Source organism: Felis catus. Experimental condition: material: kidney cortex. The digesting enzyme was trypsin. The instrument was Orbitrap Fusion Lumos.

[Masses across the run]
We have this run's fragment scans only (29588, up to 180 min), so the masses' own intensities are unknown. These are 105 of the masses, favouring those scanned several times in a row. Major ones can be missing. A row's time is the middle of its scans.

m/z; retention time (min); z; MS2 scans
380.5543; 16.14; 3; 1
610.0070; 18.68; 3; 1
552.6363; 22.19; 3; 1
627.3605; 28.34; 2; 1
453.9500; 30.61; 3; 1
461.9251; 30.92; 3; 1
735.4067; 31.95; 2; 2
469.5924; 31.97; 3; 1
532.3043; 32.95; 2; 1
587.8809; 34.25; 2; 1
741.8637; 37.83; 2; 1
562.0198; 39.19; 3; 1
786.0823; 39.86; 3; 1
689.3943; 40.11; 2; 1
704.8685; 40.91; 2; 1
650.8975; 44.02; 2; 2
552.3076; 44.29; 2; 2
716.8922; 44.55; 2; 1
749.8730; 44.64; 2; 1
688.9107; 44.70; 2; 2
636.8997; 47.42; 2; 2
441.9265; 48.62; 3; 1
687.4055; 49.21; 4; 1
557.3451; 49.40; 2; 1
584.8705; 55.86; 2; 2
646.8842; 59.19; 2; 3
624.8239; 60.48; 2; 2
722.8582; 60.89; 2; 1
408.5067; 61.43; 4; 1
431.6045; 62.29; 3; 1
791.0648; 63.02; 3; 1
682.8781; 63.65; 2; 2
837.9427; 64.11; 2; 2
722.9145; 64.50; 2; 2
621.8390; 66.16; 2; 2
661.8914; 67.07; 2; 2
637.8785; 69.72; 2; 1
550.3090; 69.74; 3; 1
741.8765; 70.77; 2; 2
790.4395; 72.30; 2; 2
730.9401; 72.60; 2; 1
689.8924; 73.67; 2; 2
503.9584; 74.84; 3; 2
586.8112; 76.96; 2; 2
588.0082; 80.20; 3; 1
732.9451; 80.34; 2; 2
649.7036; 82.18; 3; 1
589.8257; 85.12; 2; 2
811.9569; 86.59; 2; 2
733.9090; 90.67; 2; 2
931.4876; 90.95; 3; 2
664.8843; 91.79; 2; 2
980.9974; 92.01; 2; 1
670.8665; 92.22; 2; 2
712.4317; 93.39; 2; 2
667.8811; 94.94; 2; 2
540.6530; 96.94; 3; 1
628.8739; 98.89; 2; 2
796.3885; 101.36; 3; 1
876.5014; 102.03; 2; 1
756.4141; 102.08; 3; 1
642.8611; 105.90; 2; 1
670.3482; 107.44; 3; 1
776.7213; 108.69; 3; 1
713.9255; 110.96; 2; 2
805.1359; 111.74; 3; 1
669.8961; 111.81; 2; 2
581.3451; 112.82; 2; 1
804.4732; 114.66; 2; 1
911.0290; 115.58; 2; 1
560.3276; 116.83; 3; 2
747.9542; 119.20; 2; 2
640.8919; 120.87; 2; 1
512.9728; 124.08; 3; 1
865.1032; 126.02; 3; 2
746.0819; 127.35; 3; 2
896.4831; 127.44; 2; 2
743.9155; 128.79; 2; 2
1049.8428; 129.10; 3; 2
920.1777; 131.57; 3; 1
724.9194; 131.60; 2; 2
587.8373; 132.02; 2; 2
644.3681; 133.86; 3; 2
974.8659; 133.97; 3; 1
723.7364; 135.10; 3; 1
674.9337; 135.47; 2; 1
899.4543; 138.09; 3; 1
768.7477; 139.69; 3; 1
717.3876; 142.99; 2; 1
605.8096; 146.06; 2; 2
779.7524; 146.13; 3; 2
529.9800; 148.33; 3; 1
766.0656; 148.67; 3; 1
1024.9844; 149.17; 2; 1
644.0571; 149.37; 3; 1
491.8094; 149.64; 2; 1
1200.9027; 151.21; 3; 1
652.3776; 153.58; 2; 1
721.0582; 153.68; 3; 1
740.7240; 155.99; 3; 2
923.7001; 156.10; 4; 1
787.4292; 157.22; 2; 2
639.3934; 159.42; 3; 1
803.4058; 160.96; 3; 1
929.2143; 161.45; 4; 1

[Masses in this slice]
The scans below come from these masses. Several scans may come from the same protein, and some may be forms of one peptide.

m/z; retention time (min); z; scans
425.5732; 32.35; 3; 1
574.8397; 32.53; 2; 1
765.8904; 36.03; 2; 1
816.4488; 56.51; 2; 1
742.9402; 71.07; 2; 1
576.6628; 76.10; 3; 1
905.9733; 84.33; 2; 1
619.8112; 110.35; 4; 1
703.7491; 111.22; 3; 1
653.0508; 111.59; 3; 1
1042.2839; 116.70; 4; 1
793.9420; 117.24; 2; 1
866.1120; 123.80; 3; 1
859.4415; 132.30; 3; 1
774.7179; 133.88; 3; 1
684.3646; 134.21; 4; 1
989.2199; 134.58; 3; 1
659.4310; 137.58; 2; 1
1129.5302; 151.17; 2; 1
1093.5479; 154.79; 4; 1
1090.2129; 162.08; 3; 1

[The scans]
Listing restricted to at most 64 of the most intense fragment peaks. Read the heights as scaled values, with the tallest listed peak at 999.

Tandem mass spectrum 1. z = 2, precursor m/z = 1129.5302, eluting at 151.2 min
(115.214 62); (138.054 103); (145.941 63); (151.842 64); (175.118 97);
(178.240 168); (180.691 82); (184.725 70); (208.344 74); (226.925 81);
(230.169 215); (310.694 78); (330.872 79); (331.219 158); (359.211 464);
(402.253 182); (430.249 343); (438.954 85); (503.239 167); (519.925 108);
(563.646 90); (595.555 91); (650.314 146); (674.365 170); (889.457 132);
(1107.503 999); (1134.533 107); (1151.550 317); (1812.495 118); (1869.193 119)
Marked peaks:
mz,ion
1107.503,y9+
359.211,b1+
430.249,b2+
1151.550,b8+
230.169,cleaved tag
402.253,a2+
674.365,b4+
503.239,y4+
331.219,a1+
650.314,y5+
889.457,b6+
1134.533,b8-NH3+
175.118,y1+
Shortlist:
* (tmt)-EAPFTNFDPSC(cam)LFPAC(cam)R (firm, 99%)
From: Carbonic anhydrase (CA3, A0ABI7XYG0)

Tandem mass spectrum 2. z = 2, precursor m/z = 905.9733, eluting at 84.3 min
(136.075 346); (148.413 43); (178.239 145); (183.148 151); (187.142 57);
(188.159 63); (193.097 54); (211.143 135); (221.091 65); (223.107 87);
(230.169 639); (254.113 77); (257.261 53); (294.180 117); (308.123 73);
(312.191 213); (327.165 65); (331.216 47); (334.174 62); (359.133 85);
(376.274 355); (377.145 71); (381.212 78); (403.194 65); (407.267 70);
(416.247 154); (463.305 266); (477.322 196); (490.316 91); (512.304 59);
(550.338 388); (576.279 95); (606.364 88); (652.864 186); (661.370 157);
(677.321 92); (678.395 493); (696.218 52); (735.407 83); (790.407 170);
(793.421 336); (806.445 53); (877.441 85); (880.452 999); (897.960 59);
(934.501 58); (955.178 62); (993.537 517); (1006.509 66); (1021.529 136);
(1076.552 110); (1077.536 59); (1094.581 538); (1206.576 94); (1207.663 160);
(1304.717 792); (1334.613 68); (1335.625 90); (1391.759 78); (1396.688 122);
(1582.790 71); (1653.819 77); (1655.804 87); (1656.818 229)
Marked peaks:
mz,ion
230.169,cleaved tag
376.274,y1+
477.322,y2+
790.407,b4+
416.247,b1+
1021.529,y7+
576.279,b2+
677.321,b3+
1335.625,b9+ isotope
606.364,y3+
877.441,b5+
735.407,y4+
1334.613,b9+
934.501,y6+
806.445,y5+
Shortlist:
* (tmt)-WC(cam)TISQAEETK(tmt) (firm, 99%)
From: Lactotransferrin (LTF, A0ABI7ZHK1)

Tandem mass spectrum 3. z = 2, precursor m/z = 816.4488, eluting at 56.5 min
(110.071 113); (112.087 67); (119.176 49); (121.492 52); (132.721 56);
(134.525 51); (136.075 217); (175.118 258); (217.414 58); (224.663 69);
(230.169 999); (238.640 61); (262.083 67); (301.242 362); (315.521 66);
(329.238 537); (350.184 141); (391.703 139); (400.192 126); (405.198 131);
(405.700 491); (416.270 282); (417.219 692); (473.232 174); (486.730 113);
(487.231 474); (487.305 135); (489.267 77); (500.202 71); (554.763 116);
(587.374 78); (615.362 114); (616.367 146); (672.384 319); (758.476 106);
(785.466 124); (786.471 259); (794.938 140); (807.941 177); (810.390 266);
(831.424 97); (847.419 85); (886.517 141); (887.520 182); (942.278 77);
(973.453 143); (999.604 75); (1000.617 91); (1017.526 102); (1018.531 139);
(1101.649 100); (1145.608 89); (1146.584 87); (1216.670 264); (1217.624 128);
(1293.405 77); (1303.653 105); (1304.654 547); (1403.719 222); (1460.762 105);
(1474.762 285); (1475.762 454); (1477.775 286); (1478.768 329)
Marked peaks:
mz,ion
230.169,cleaved tag
417.219,y3+
329.238,b1+
301.242,a1+
672.384,b5+
416.270,b2+
175.118,y1+
807.941,precursor-NH3++
886.517,b7+
487.305,b3+
400.192,y3-NH3+
785.466,b6+
615.362,b4+
1303.653,y12+
1017.526,y9+
847.419,y7+
999.604,b8+
112.087,immonium R-NH3
Shortlist:
* (tmt)-VSAQGITLTDNQR (firm, 99%)
From: Tensin 1 (TNS1, A0ABI7Y9K7)

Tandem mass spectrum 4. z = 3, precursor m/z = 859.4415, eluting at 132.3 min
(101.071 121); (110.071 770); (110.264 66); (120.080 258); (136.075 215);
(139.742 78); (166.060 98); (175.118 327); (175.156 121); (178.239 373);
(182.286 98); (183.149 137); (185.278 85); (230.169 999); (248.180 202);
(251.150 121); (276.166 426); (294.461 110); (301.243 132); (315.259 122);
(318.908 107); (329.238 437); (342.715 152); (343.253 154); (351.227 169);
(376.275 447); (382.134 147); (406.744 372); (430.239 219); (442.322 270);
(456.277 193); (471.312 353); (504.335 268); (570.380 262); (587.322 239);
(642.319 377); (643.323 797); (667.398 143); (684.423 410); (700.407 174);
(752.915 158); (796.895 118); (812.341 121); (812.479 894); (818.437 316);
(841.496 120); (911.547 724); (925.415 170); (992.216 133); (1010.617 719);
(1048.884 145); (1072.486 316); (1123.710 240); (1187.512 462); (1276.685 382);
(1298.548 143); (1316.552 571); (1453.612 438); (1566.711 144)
Marked peaks:
mz,ion
230.169,cleaved tag
812.479,b5+
110.071,immonium H
911.547,b6+
1010.617,b7+
1316.552,y10+
1187.512,y9+
1453.612,y11+
684.423,b4+
471.312,b2+
175.118,y1+
1072.486,y8+
570.380,b3+
120.080,immonium F
1123.710,b8+
925.415,y7+
752.915,b11++
343.253,b1+
382.134,int. HED
667.398,b4-NH3+
1298.548,y10-H2O+
315.259,a1+
251.150,int. IH
812.341,y6+
101.071,immonium Q
Shortlist:
* (tmt)-LQVNQVVIHEDFIQSC(cam)FDR (firm, 99%)
From: ubiquitinyl hydrolase 1 (USP9X, A0ABI7VT63)

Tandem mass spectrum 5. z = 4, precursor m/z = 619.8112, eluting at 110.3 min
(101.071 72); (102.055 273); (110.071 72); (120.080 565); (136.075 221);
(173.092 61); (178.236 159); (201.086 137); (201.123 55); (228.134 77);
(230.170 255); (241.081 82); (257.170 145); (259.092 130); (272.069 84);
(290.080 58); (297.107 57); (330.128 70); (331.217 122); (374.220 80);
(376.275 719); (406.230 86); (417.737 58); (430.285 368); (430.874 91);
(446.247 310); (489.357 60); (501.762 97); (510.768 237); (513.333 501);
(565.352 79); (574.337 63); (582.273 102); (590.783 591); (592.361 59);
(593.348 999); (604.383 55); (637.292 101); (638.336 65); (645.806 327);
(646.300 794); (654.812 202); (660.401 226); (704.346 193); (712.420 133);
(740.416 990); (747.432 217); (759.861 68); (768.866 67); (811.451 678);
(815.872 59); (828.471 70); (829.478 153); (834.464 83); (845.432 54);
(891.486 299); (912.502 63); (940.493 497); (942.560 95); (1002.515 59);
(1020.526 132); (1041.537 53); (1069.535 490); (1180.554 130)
Marked peaks:
mz,ion
593.348,b3+
740.416,b4+
646.300,y9-NH3++
376.275,y1+
811.451,b5+
590.783,y8++
120.080,immonium F
513.333,y2+
940.493,b6+
1069.535,b7+
430.285,b2+
645.806,y9-H2O++
446.247,y6++
891.486,y6+
102.055,immonium E
230.170,cleaved tag
510.768,y7++
660.401,y3+
136.075,immonium Y
747.432,y4+
654.812,y9++
704.346,y10++
257.170,y2++
201.086,int. AE
712.420,a4+
1020.526,y7+
259.092,int. EE
1180.554,y8+
331.217,b1+
582.273,y8-NH3++
501.762,y7-H2O++
272.069,int. C(cam)E-H2O
834.464,y5+
241.081,int. EE-H2O
374.220,y4++
565.352,a3+
228.134,int. VQ
101.071,immonium Q
110.071,immonium H
330.128,int. AEE
759.861,y11-H2O++
768.866,y11++
912.502,a6+
173.092,int. AE-CO
1002.515,y7-H2O+
290.080,int. C(cam)E
417.737,y5++
1041.537,a7+
Shortlist:
* (tmt)-TVYFAEEVQC(cam)EGSSFHK(tmt) (firm, 99%)
From: Cysteine and glycine-rich protein 1 (CSRP1, A0ABI7W8H2)

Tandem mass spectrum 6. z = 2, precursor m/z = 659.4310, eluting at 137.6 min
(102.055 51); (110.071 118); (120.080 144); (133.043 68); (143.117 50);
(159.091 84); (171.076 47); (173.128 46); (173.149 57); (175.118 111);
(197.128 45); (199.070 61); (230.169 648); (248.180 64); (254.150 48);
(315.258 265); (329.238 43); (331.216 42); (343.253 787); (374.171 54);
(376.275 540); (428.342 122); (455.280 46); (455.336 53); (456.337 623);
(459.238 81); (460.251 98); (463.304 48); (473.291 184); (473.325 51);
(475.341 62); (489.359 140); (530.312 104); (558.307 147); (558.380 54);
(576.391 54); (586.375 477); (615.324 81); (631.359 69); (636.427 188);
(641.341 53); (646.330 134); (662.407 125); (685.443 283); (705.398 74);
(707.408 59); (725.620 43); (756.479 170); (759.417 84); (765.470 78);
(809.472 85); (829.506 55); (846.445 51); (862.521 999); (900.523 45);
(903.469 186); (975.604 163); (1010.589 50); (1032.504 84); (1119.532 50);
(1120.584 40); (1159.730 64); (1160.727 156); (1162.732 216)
Marked peaks:
mz,ion
862.521,y5+
343.253,b1+
230.169,cleaved tag
456.337,b2+
376.275,y1+
315.258,a1+
636.427,y3+
975.604,y6+
120.080,immonium F
489.359,y2+
428.342,a2+
765.470,y4+
829.506,b5+
374.171,int. PEF
102.055,immonium E
Shortlist:
* (tmt)-LIPEFIK(tmt) (firm, 99%)
From: Raftlin, lipid raft linker 1 (RFTN1, A0ABI7YM21)
Likely interfering peptide: (tmt)-AATIVATSEGSLWGLDR/3 at m/z 659.36, with y1+ 175.118, y4+ 460.251, b3+ 473.291, b4+ 586.375, y5+ 646.330, b5+ 685.443, b6+ 756.479, y6+ 759.417, y7+ 846.445, y8+ 903.469, y9+ 1032.504, y10+ 1119.532

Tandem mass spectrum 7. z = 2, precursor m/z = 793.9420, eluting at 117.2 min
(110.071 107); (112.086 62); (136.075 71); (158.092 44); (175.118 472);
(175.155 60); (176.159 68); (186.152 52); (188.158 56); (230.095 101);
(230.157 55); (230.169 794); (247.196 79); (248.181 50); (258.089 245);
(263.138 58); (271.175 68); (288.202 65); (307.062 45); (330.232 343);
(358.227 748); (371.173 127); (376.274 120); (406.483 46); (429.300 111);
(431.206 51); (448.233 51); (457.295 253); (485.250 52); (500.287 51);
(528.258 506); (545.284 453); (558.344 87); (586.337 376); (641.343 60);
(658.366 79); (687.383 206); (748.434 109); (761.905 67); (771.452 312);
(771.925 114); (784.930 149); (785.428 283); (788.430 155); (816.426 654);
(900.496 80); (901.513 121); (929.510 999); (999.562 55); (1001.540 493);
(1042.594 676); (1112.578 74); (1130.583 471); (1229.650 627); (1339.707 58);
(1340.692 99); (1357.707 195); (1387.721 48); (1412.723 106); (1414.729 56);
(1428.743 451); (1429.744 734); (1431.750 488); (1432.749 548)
Marked peaks:
mz,ion
929.510,b6+
230.169,cleaved tag
358.227,b1+
1042.594,b7+
816.426,b5+
1229.650,y10+
528.258,y4-NH3+
1001.540,y8+
175.118,y1+
1130.583,y9+
545.284,y4+
586.337,b3+
330.232,a1+
771.452,y6+
785.428,precursor-NH3++
457.295,b2+
258.089,int. PC(cam)
687.383,b4+
788.430,a5+
784.930,precursor-H2O++
371.173,int. LPC(cam)
901.513,a6+
429.300,a2+
230.095,int. PC(cam)-CO
558.344,a3+
900.496,y7+
658.366,y5+
1112.578,y9-H2O+
271.175,y2-NH3+
288.202,y2+
112.086,immonium R-NH3
641.343,y5-NH3+
448.233,y3+
431.206,y3-NH3+
158.092,y1-NH3+
Shortlist:
* (tmt)-QVETELLPC(cam)LR (firm, 99%)
From: NADP-dependent oxidoreductase domain-containing protein (A0ABI7ZPU9)

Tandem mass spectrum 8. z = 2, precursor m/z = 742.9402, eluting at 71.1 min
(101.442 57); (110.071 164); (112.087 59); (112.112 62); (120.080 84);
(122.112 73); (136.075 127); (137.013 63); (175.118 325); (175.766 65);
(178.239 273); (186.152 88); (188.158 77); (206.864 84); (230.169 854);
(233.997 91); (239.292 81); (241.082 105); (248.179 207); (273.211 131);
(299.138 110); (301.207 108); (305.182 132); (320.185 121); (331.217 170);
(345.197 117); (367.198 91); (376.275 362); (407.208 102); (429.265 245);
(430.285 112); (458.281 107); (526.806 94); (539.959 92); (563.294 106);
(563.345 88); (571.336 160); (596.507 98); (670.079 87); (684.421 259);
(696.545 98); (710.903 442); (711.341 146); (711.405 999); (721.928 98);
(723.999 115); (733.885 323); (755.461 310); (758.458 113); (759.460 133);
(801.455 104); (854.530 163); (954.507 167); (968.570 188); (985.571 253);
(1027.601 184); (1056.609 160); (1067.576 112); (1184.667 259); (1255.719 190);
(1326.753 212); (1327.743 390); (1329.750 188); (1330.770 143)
Marked peaks:
mz,ion
230.169,cleaved tag
175.118,y1+
755.461,b6+
684.421,b5+
1184.667,y12+
985.571,y10+
429.265,b2+
968.570,b8+
854.530,b7+
571.336,b4+
1056.609,y11+
273.211,a1+
301.207,b1+
801.455,y8+
112.087,immonium R-NH3
Shortlist:
* (tmt)-AQAALAVNISAAR (firm, 99%)
From: Chaperonin containing TCP1 subunit 6A (CCT6A, A0ABI7XM07)

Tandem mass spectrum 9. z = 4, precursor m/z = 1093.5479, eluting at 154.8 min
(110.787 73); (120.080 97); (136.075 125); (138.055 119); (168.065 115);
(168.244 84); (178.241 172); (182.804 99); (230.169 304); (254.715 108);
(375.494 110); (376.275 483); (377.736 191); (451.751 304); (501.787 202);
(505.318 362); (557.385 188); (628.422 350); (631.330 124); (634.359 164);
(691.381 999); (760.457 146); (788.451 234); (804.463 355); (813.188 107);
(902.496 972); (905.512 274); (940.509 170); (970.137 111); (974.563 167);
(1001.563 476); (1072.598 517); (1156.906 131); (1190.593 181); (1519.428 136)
Marked peaks:
mz,ion
691.381,y4+
902.496,b7+
1072.598,b9+
376.275,y1+
1001.563,b8+
505.318,y2+
804.463,y5+
628.422,b4+
230.169,cleaved tag
905.512,y6+
788.451,b5+
557.385,b3+
1190.593,y19++
634.359,y3+
760.457,a5+
1156.906,y29+++
136.075,immonium Y
120.080,immonium F
Shortlist:
* (tmt)-LTLAC(cam)GGVALNSFDDLNPDC(cam)LGHAGLVYEYTLGEEK(tmt) isolated at M+1 (good, 85%)
* anything else (speculative, 15%)
From: Chaperonin containing TCP1 subunit 6A (CCT6A, A0ABI7XM07)

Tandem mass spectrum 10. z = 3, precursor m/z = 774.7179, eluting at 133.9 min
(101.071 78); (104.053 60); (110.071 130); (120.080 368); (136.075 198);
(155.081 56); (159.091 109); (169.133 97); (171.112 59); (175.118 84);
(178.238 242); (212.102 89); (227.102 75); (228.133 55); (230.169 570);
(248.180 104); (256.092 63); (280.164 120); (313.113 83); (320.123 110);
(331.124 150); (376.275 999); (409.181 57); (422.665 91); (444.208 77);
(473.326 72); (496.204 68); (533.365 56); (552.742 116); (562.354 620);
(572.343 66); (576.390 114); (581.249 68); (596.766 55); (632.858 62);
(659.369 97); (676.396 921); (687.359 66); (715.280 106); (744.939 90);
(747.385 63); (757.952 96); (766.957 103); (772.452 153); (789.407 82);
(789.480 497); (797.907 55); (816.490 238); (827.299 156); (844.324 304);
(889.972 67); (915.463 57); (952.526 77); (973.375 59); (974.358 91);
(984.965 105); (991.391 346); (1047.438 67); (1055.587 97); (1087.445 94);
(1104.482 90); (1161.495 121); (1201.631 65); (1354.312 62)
Marked peaks:
mz,ion
376.275,y1+
676.396,y3+
562.354,y2+
230.169,cleaved tag
789.480,y4+
120.080,immonium F
991.391,b8+
844.324,b7+
827.299,b7-NH3+
772.452,y4-NH3+
331.124,int. GASD
1161.495,b10+
159.091,immonium W
715.280,b6+
659.369,y3-NH3+
1087.445,b9-NH3+
974.358,b8-NH3+
1104.482,b9+
212.102,b2+
101.071,immonium Q
1201.631,y9-NH3+
171.112,int. LG
973.375,b8-H2O+
409.181,b4-H2O+
228.133,int. IN
Shortlist:
* NPTNC(cam)QEFLGASDVINWK(tmt) (firm, 99%)
From: Glycine N-acyltransferase-like protein (GLYAT, A0ABI7YFY7)

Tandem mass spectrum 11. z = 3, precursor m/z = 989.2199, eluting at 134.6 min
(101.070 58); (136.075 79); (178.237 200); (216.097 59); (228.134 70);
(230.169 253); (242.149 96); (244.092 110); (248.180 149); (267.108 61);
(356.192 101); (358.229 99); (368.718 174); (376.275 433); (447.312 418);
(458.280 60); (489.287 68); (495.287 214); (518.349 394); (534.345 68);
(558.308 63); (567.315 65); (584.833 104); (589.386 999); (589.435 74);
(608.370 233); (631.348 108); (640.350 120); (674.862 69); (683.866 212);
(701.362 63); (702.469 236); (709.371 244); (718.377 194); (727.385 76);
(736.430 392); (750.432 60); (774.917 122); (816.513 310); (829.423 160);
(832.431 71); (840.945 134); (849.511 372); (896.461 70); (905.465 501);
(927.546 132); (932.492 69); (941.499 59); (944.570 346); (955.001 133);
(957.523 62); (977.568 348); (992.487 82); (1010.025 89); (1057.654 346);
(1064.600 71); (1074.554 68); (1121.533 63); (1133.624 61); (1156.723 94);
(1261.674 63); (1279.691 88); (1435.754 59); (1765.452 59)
Marked peaks:
mz,ion
589.386,y4+
905.465,b14++
376.275,y1+
447.312,y2+
518.349,y3+
736.430,b4+
849.511,b5+
977.568,b6+
1057.654,y8+
944.570,y7+
816.513,y6+
230.169,cleaved tag
702.469,y5+
608.370,b3+
495.287,b2+
683.866,b10++
718.377,b11-H2O++
368.718,b4++
840.945,b13++
955.001,b15++
927.546,y7-NH3+
774.917,b12-H2O++
640.350,b9++
244.092,int. NE
631.348,b9-H2O++
356.192,int. IQN
358.229,b1+
242.149,int. LQ
1156.723,y9+
1279.691,b9+
727.385,b11++
1064.600,b7+
832.431,b13-NH3++
896.461,b14-H2O++
228.134,int. LN
674.862,b10-H2O++
489.287,b6++
567.315,b8-H2O++
1261.674,b9-H2O+
1133.624,b8-H2O+
216.097,int. QS
1435.754,b11-H2O+
101.070,immonium Q
Shortlist:
* (tmt)-QHLQIQSSQSSLNEVIQNIAAAK(tmt) (firm, 99%)
From: Glycine N-acyltransferase-like protein (GLYAT, A0ABI7YFY7)

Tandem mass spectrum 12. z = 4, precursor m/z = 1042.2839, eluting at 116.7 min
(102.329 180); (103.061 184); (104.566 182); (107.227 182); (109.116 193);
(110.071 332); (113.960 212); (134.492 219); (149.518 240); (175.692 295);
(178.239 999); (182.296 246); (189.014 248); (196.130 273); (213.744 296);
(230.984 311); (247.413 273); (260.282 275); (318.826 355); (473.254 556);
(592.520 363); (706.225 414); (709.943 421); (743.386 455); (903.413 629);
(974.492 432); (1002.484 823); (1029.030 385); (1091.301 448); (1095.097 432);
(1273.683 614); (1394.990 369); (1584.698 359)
Marked peaks:
mz,ion
1002.484,b8+
903.413,b7+
1273.683,y9+
473.254,b3+
743.386,b6+
974.492,a8+
110.071,immonium H
Shortlist:
* (tmt)-AGDVGNC(cam)VPGLHQEDEASEELK(tmt)VPAQEITEEK(tmt) (tentative, 60%)
* anything else (tentative, 40%)
From: Raftlin, lipid raft linker 1 (RFTN1, A0ABI7YM21), if the peptide is right

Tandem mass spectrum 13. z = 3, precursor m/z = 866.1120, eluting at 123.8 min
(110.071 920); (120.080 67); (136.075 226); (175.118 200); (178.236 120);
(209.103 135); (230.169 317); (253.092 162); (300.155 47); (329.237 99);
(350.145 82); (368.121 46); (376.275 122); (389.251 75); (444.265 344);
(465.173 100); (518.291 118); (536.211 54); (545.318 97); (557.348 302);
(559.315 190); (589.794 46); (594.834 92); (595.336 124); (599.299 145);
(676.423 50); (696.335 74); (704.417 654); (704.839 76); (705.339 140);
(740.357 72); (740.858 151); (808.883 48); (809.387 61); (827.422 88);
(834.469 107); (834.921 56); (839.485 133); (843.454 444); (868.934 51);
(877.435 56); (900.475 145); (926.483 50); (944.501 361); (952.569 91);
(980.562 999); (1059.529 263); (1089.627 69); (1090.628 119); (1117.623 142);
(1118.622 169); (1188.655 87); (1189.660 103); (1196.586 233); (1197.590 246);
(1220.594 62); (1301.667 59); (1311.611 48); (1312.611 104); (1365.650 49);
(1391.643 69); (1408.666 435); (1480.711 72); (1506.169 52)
Marked peaks:
mz,ion
980.562,b6+
110.071,immonium H
704.417,b4+
843.454,y7+
1408.666,y12+
944.501,y8+
444.265,b2+
230.169,cleaved tag
557.348,b3+
1059.529,y9+
1197.590,y10+ isotope
1196.586,y10+
136.075,immonium Y
175.118,y1+
559.315,b7++
1118.622,b7+ isotope
253.092,int. DH
1117.623,b7+
209.103,int. HA
595.336,b8++ isotope
518.291,y4+
1189.660,b8+ isotope
465.173,int. PDHD
329.237,b1+
594.834,b8++
952.569,a6+
1188.655,b8+
350.145,int. PDH
704.839,y12++
389.251,y3+
740.357,y13++
1089.627,a7+
1391.643,y12-NH3+
120.080,immonium F
809.387,y14++ isotope
877.435,b13++
926.483,y8-H2O+
676.423,a4+
808.883,y14++
1311.611,y11+
368.121,int. DHD
589.794,y10-H2O++
Shortlist:
* (tmt)-VDLFYLHAPDHDTPVEETLR (firm, 99%)
From: NADP-dependent oxidoreductase domain-containing protein (A0ABI7ZPU9)

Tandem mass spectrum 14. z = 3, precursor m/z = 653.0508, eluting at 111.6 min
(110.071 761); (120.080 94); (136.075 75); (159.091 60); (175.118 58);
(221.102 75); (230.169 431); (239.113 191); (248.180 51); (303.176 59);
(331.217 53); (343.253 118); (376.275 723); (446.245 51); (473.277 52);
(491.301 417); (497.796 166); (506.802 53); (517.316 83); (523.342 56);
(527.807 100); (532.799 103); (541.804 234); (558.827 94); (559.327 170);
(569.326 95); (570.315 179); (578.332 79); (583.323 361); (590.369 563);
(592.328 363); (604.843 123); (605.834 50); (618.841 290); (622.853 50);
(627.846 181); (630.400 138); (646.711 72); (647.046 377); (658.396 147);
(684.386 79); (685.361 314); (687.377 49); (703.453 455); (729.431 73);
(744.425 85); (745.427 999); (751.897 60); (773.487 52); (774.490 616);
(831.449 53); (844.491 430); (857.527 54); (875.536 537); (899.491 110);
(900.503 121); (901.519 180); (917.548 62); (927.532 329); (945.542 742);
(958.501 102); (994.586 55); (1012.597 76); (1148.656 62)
Marked peaks:
mz,ion
745.427,b5+
110.071,immonium H
945.542,b7+
376.275,y1+
774.490,y5+
590.369,y3+
875.536,y6+
703.453,y4+
230.169,cleaved tag
844.491,b6+
491.301,y2+
647.046,precursor-H2O+++
592.328,b9++
583.323,b9-H2O++
927.532,b7-H2O+
618.841,b10-H2O++
541.804,b8++
239.113,int. TH
627.846,b10++
497.796,y7-H2O++
630.400,b4+
343.253,b1+
532.799,b8-H2O++
517.316,b3+
684.386,b11++
1012.597,y7+
221.102,int. TH-H2O
917.548,a7+
994.586,y7-H2O+
857.527,y6-H2O+
506.802,y7++
Shortlist:
* (tmt)-LSSLDVTHTALVDK(tmt) (firm, 99%)
From: Glycine N-acyltransferase-like protein (GLYAT, A0ABI7YFY7)

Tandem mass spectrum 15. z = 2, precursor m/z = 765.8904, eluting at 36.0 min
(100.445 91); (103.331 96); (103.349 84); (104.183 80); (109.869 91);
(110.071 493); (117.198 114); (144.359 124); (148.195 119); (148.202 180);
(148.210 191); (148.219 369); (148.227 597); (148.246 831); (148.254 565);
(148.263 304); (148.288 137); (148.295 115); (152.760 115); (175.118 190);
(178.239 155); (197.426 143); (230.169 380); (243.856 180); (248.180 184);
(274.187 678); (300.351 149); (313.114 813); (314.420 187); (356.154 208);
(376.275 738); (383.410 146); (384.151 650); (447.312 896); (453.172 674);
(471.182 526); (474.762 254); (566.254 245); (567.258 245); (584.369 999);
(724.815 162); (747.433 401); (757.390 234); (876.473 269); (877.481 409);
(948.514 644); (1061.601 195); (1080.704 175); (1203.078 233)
Marked peaks: no ion series assigned
Shortlist: no reliable match

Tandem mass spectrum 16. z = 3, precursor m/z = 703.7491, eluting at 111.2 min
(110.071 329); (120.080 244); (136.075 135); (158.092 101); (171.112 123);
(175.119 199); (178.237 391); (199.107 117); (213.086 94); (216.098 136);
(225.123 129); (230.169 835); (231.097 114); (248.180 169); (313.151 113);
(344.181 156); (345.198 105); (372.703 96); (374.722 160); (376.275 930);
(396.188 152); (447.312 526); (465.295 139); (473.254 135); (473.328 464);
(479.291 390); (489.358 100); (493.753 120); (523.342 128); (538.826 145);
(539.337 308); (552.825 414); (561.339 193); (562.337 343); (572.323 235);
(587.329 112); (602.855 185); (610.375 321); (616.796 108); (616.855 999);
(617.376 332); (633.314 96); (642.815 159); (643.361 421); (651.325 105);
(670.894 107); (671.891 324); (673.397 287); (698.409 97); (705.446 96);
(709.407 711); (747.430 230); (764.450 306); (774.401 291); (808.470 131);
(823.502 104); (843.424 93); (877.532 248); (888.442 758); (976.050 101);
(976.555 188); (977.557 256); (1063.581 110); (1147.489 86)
Marked peaks:
mz,ion
616.855,b7++
376.275,y1+
230.169,cleaved tag
473.328,y2+
552.825,b6++
479.291,b5++
617.376,y4+
764.450,y5+
673.397,b8++
877.532,y6+
120.080,immonium F
345.198,b1+
Shortlist:
* (tmt)-DK(tmt)SPAFQLFGSPK(tmt) (firm, 99%)
From: Lactotransferrin (LTF, A0ABI7ZHK1)

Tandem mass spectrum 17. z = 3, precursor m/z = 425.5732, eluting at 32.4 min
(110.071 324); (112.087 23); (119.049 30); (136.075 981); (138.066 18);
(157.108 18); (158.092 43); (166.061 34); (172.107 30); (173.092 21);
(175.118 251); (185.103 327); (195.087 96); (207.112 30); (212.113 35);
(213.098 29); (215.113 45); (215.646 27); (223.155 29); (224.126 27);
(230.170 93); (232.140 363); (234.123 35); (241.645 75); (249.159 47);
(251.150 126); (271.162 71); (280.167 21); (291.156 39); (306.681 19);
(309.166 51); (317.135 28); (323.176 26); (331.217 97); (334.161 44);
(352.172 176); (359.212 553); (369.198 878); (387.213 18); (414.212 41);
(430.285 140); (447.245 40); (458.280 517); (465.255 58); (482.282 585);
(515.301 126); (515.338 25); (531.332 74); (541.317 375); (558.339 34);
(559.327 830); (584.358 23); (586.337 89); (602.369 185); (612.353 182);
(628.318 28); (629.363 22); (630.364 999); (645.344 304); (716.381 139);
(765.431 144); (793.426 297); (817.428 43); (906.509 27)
Marked peaks:
mz,ion
630.364,b4+
136.075,immonium Y
369.198,y3+
559.327,b3+
482.282,y4+
359.212,b1+
458.280,b2+
541.317,b3-H2O+
232.140,y2+
185.103,y3++
110.071,immonium H
645.344,y5+
793.426,b5+
175.118,y1+
602.369,a4+
612.353,b4-H2O+
352.172,y3-NH3+
765.431,a5+
430.285,a2+
716.381,y6+
251.150,int. LH
331.217,a1+
195.087,int. HG
230.170,cleaved tag
241.645,y4++
531.332,a3+
465.255,y4-NH3+
215.113,y2-NH3+
158.092,y1-NH3+
817.428,y7+
414.212,int. YLH
223.155,int. LH-CO
628.318,y5-NH3+
906.509,b6+
323.176,y5++
112.087,immonium R-NH3
173.092,int. TA
157.108,y1-H2O+
Shortlist:
* (tmt)-EVTAYLHGR (firm, 99%)
From: Alanine--glyoxylate aminotransferase (AGXT, P41689)

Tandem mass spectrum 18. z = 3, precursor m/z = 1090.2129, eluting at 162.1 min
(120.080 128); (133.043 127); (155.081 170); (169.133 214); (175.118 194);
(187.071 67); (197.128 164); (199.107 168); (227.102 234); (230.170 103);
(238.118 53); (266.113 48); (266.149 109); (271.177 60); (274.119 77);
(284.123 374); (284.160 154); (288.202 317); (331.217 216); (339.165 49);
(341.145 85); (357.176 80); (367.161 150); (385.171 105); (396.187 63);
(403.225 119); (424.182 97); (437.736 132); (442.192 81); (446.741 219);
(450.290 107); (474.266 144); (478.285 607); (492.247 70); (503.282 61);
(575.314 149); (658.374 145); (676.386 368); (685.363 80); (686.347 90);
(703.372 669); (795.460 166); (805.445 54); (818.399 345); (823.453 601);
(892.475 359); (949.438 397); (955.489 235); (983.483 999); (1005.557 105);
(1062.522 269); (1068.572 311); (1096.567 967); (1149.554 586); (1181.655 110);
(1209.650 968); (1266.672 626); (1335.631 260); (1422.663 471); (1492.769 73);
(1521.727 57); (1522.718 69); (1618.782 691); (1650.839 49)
Marked peaks:
mz,ion
983.483,b6+
1209.650,b8+
1096.567,b7+
1618.782,y14+
703.372,y6+
1266.672,b9+
478.285,b2+
823.453,b5+
1149.554,y10+
1422.663,y12+
949.438,y8+
284.123,int. GPE
676.386,b4+
818.399,y7+
288.202,y2+
1068.572,a7+
1062.522,y9+
1335.631,y11+
955.489,a6+
227.102,int. PE
331.217,b1+
169.133,int. PV-CO
175.118,y1+
155.081,int. GP
199.107,int. PT
795.460,a5+
197.128,int. PV
284.160,int. PVS
575.314,y5+
658.374,b4-H2O+
474.266,y4+
120.080,immonium F
133.043,immonium C(cam)
1181.655,a8+
266.149,int. PVS-H2O
450.290,a2+
385.171,int. PEGT
230.170,cleaved tag
686.347,y6-NH3+
341.145,int. GPEG
685.363,y6-H2O+
274.119,int. C(cam)L
1492.769,b11+
1522.718,y13+ isotope
187.071,int. EG
271.177,y2-NH3+
1521.727,y13+
805.445,b5-H2O+
1650.839,b13+
266.113,int. GPE-H2O
Shortlist:
* (tmt)-TFPTFC(cam)LLGPEGTPVSWSLMDQTGEIR (firm, 99%)
From: Glycine N-acyltransferase-like protein (GLYAT, A0ABI7YFY7)

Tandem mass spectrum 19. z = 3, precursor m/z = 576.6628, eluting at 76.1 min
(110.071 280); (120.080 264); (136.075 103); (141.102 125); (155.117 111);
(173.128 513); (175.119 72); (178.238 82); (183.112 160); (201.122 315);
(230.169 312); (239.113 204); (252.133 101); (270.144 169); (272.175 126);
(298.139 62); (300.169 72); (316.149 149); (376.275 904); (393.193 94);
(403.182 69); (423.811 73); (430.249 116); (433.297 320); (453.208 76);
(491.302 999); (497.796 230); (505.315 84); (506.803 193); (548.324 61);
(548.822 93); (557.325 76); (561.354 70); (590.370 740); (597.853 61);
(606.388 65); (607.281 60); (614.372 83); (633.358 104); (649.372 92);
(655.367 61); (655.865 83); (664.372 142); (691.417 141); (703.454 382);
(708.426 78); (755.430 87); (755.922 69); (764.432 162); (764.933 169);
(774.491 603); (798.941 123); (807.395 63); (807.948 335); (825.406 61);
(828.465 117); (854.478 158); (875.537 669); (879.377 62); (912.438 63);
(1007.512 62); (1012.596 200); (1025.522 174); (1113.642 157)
Relative to scan 14, the neutral mass is about 229.16 Da lighter. Shared peaks include that scan's y1+, y2+, y3+, y4+, y5+, y6+, y7+ and y7++.
Marked peaks:
mz,ion
491.302,y2+
376.275,y1+
590.370,y3+
875.537,y6+
774.491,y5+
173.128,a2+
703.454,y4+
807.948,y13++
201.122,b2+
230.169,cleaved tag
110.071,immonium H
497.796,y7-H2O++
239.113,int. TH
1012.596,y7+
506.803,y7++
1025.522,b10+
764.933,y12++ isotope
270.144,b3-H2O+
764.432,y12++
183.112,b2-H2O+
1113.642,y8+
316.149,int. SLD
664.372,y10++
798.941,y13-H2O++
755.430,y12-H2O++
655.865,y10-NH3++
453.208,int. DVTH
557.325,y8++
403.182,int. SSLD
755.922,y12-NH3++
298.139,int. SLD-H2O
1007.512,b10-H2O+
548.324,y8-H2O++
597.853,y9-H2O++
655.367,y10-H2O++
Shortlist:
* LSSLDVTHTALVDK(tmt) (firm, 99%)
From: Glycine N-acyltransferase-like protein (GLYAT, A0ABI7YFY7)

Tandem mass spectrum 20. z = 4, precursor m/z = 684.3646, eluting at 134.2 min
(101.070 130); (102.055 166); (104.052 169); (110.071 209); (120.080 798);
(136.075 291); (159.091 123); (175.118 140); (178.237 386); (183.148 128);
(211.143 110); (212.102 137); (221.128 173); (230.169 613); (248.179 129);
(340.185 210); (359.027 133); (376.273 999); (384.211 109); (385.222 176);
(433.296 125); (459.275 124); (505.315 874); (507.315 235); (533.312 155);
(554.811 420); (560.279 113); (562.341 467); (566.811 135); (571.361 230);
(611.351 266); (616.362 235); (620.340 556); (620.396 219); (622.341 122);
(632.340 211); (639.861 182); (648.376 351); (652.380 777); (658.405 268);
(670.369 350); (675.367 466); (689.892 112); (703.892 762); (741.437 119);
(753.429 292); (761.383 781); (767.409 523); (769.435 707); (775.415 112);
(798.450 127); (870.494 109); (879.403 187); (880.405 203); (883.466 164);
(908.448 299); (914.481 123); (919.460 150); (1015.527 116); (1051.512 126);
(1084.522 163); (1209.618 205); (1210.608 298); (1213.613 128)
Marked peaks:
mz,ion
376.273,y1+
505.315,y2+
120.080,immonium F
652.380,y3+
703.892,b11++
769.435,b5+
230.169,cleaved tag
554.811,b8++
670.369,b4+
753.429,y4+
611.351,b9++
340.185,int. PLE
110.071,immonium H
639.861,b10++
385.222,b5++
104.052,immonium M
102.055,immonium E
883.466,b14++
1084.522,y7+
533.312,b3+
101.070,immonium Q
183.148,int. PL-CO
741.437,a5+
211.143,int. PL
Shortlist:
* (tmt)-TTTHVPLELGQIMDSETFEK(tmt) (firm, 99%)
From: CAAX prenyl protease (ZMPSTE24, A0ABI8AC98)

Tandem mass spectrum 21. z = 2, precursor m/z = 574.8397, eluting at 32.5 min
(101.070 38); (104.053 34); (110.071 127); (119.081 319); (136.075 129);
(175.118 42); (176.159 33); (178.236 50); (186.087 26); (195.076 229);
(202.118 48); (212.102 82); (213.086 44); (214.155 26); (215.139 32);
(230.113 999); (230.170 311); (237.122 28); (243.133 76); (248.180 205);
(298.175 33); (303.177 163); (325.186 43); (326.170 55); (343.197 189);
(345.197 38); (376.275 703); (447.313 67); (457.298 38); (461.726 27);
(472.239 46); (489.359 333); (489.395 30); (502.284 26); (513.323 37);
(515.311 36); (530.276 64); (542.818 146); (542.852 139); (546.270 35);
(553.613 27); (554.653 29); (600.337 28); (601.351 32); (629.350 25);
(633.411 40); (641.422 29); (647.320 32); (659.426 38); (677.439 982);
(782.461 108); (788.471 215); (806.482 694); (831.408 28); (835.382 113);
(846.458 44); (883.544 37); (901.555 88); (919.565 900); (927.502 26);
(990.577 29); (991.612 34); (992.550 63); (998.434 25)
Marked peaks:
mz,ion
230.113,b2+
677.439,y4+
919.565,y6+
376.275,y1+
806.482,y5+
489.359,y2+
230.170,cleaved tag
788.471,y5-H2O+
343.197,b3+
901.555,y6-H2O+
212.102,b2-H2O+
243.133,int. LE
326.170,b3-NH3+
202.118,a2+
472.239,b4+
213.086,b2-NH3+
325.186,b3-H2O+
101.070,immonium Q
659.426,y4-H2O+
515.311,y7-H2O++
215.139,int. LE-CO
Shortlist:
* TQLETSLK(tmt) (firm, 99%)
From: NADP-dependent oxidoreductase domain-containing protein (A0ABI7ZPU9)

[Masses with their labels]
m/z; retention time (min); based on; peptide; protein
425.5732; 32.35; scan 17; (tmt)-EVTAYLHGR; AGXT
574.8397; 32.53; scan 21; TQLETSLK(tmt); NADP-dependent oxidoreductase domain-containing protein (A0ABI7ZPU9)
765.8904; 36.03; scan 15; not assigned; -
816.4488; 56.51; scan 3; (tmt)-VSAQGITLTDNQR; TNS1
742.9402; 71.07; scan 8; (tmt)-AQAALAVNISAAR; CCT6A
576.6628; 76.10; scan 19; LSSLDVTHTALVDK(tmt); GLYAT
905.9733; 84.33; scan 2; (tmt)-WC(cam)TISQAEETK(tmt); LTF
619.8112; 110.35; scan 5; (tmt)-TVYFAEEVQC(cam)EGSSFHK(tmt); CSRP1
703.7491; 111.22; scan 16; (tmt)-DK(tmt)SPAFQLFGSPK(tmt); LTF
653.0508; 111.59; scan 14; (tmt)-LSSLDVTHTALVDK(tmt); GLYAT
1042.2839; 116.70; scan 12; (tmt)-AGDVGNC(cam)VPGLHQEDEASEELK(tmt)VPAQEITEEK(tmt) (uncertain); RFTN1, if the peptide is right
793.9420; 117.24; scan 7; (tmt)-QVETELLPC(cam)LR; NADP-dependent oxidoreductase domain-containing protein (A0ABI7ZPU9)
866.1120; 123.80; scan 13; (tmt)-VDLFYLHAPDHDTPVEETLR; NADP-dependent oxidoreductase domain-containing protein (A0ABI7ZPU9)
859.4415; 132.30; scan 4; (tmt)-LQVNQVVIHEDFIQSC(cam)FDR; USP9X
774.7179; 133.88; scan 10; NPTNC(cam)QEFLGASDVINWK(tmt); GLYAT
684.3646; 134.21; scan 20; (tmt)-TTTHVPLELGQIMDSETFEK(tmt); ZMPSTE24
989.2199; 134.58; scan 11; (tmt)-QHLQIQSSQSSLNEVIQNIAAAK(tmt); GLYAT
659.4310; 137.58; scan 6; (tmt)-LIPEFIK(tmt); RFTN1
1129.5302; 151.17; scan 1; (tmt)-EAPFTNFDPSC(cam)LFPAC(cam)R; CA3
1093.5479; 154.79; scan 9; (tmt)-LTLAC(cam)GGVALNSFDDLNPDC(cam)LGHAGLVYEYTLGEEK(tmt) isolated at M+1; CCT6A
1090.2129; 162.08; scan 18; (tmt)-TFPTFC(cam)LLGPEGTPVSWSLMDQTGEIR; GLYAT

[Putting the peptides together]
- Scans 2 and 16: 2 peptides of Lactotransferrin (LTF, A0ABI7ZHK1). These scans cover residues 27-37 and 300-312 of its 723 residues.
- Scans 7, 13 and 21: 3 peptides of NADP-dependent oxidoreductase domain-containing protein (A0ABI7ZPU9). These scans cover residues 95-102, 109-128 and 180-190 of its 333 residues.
- Scans 8 and 9: 2 peptides of Chaperonin containing TCP1 subunit 6A (CCT6A, A0ABI7XM07). These scans cover residues 16-28 and 324-359 of its 531 residues.
- Scans 10, 11, 14, 18 and 19: 4 peptides of Glycine N-acyltransferase-like protein (GLYAT, A0ABI7YFY7). These scans cover residues 81-121, 169-182 and 202-228 of its 295 residues.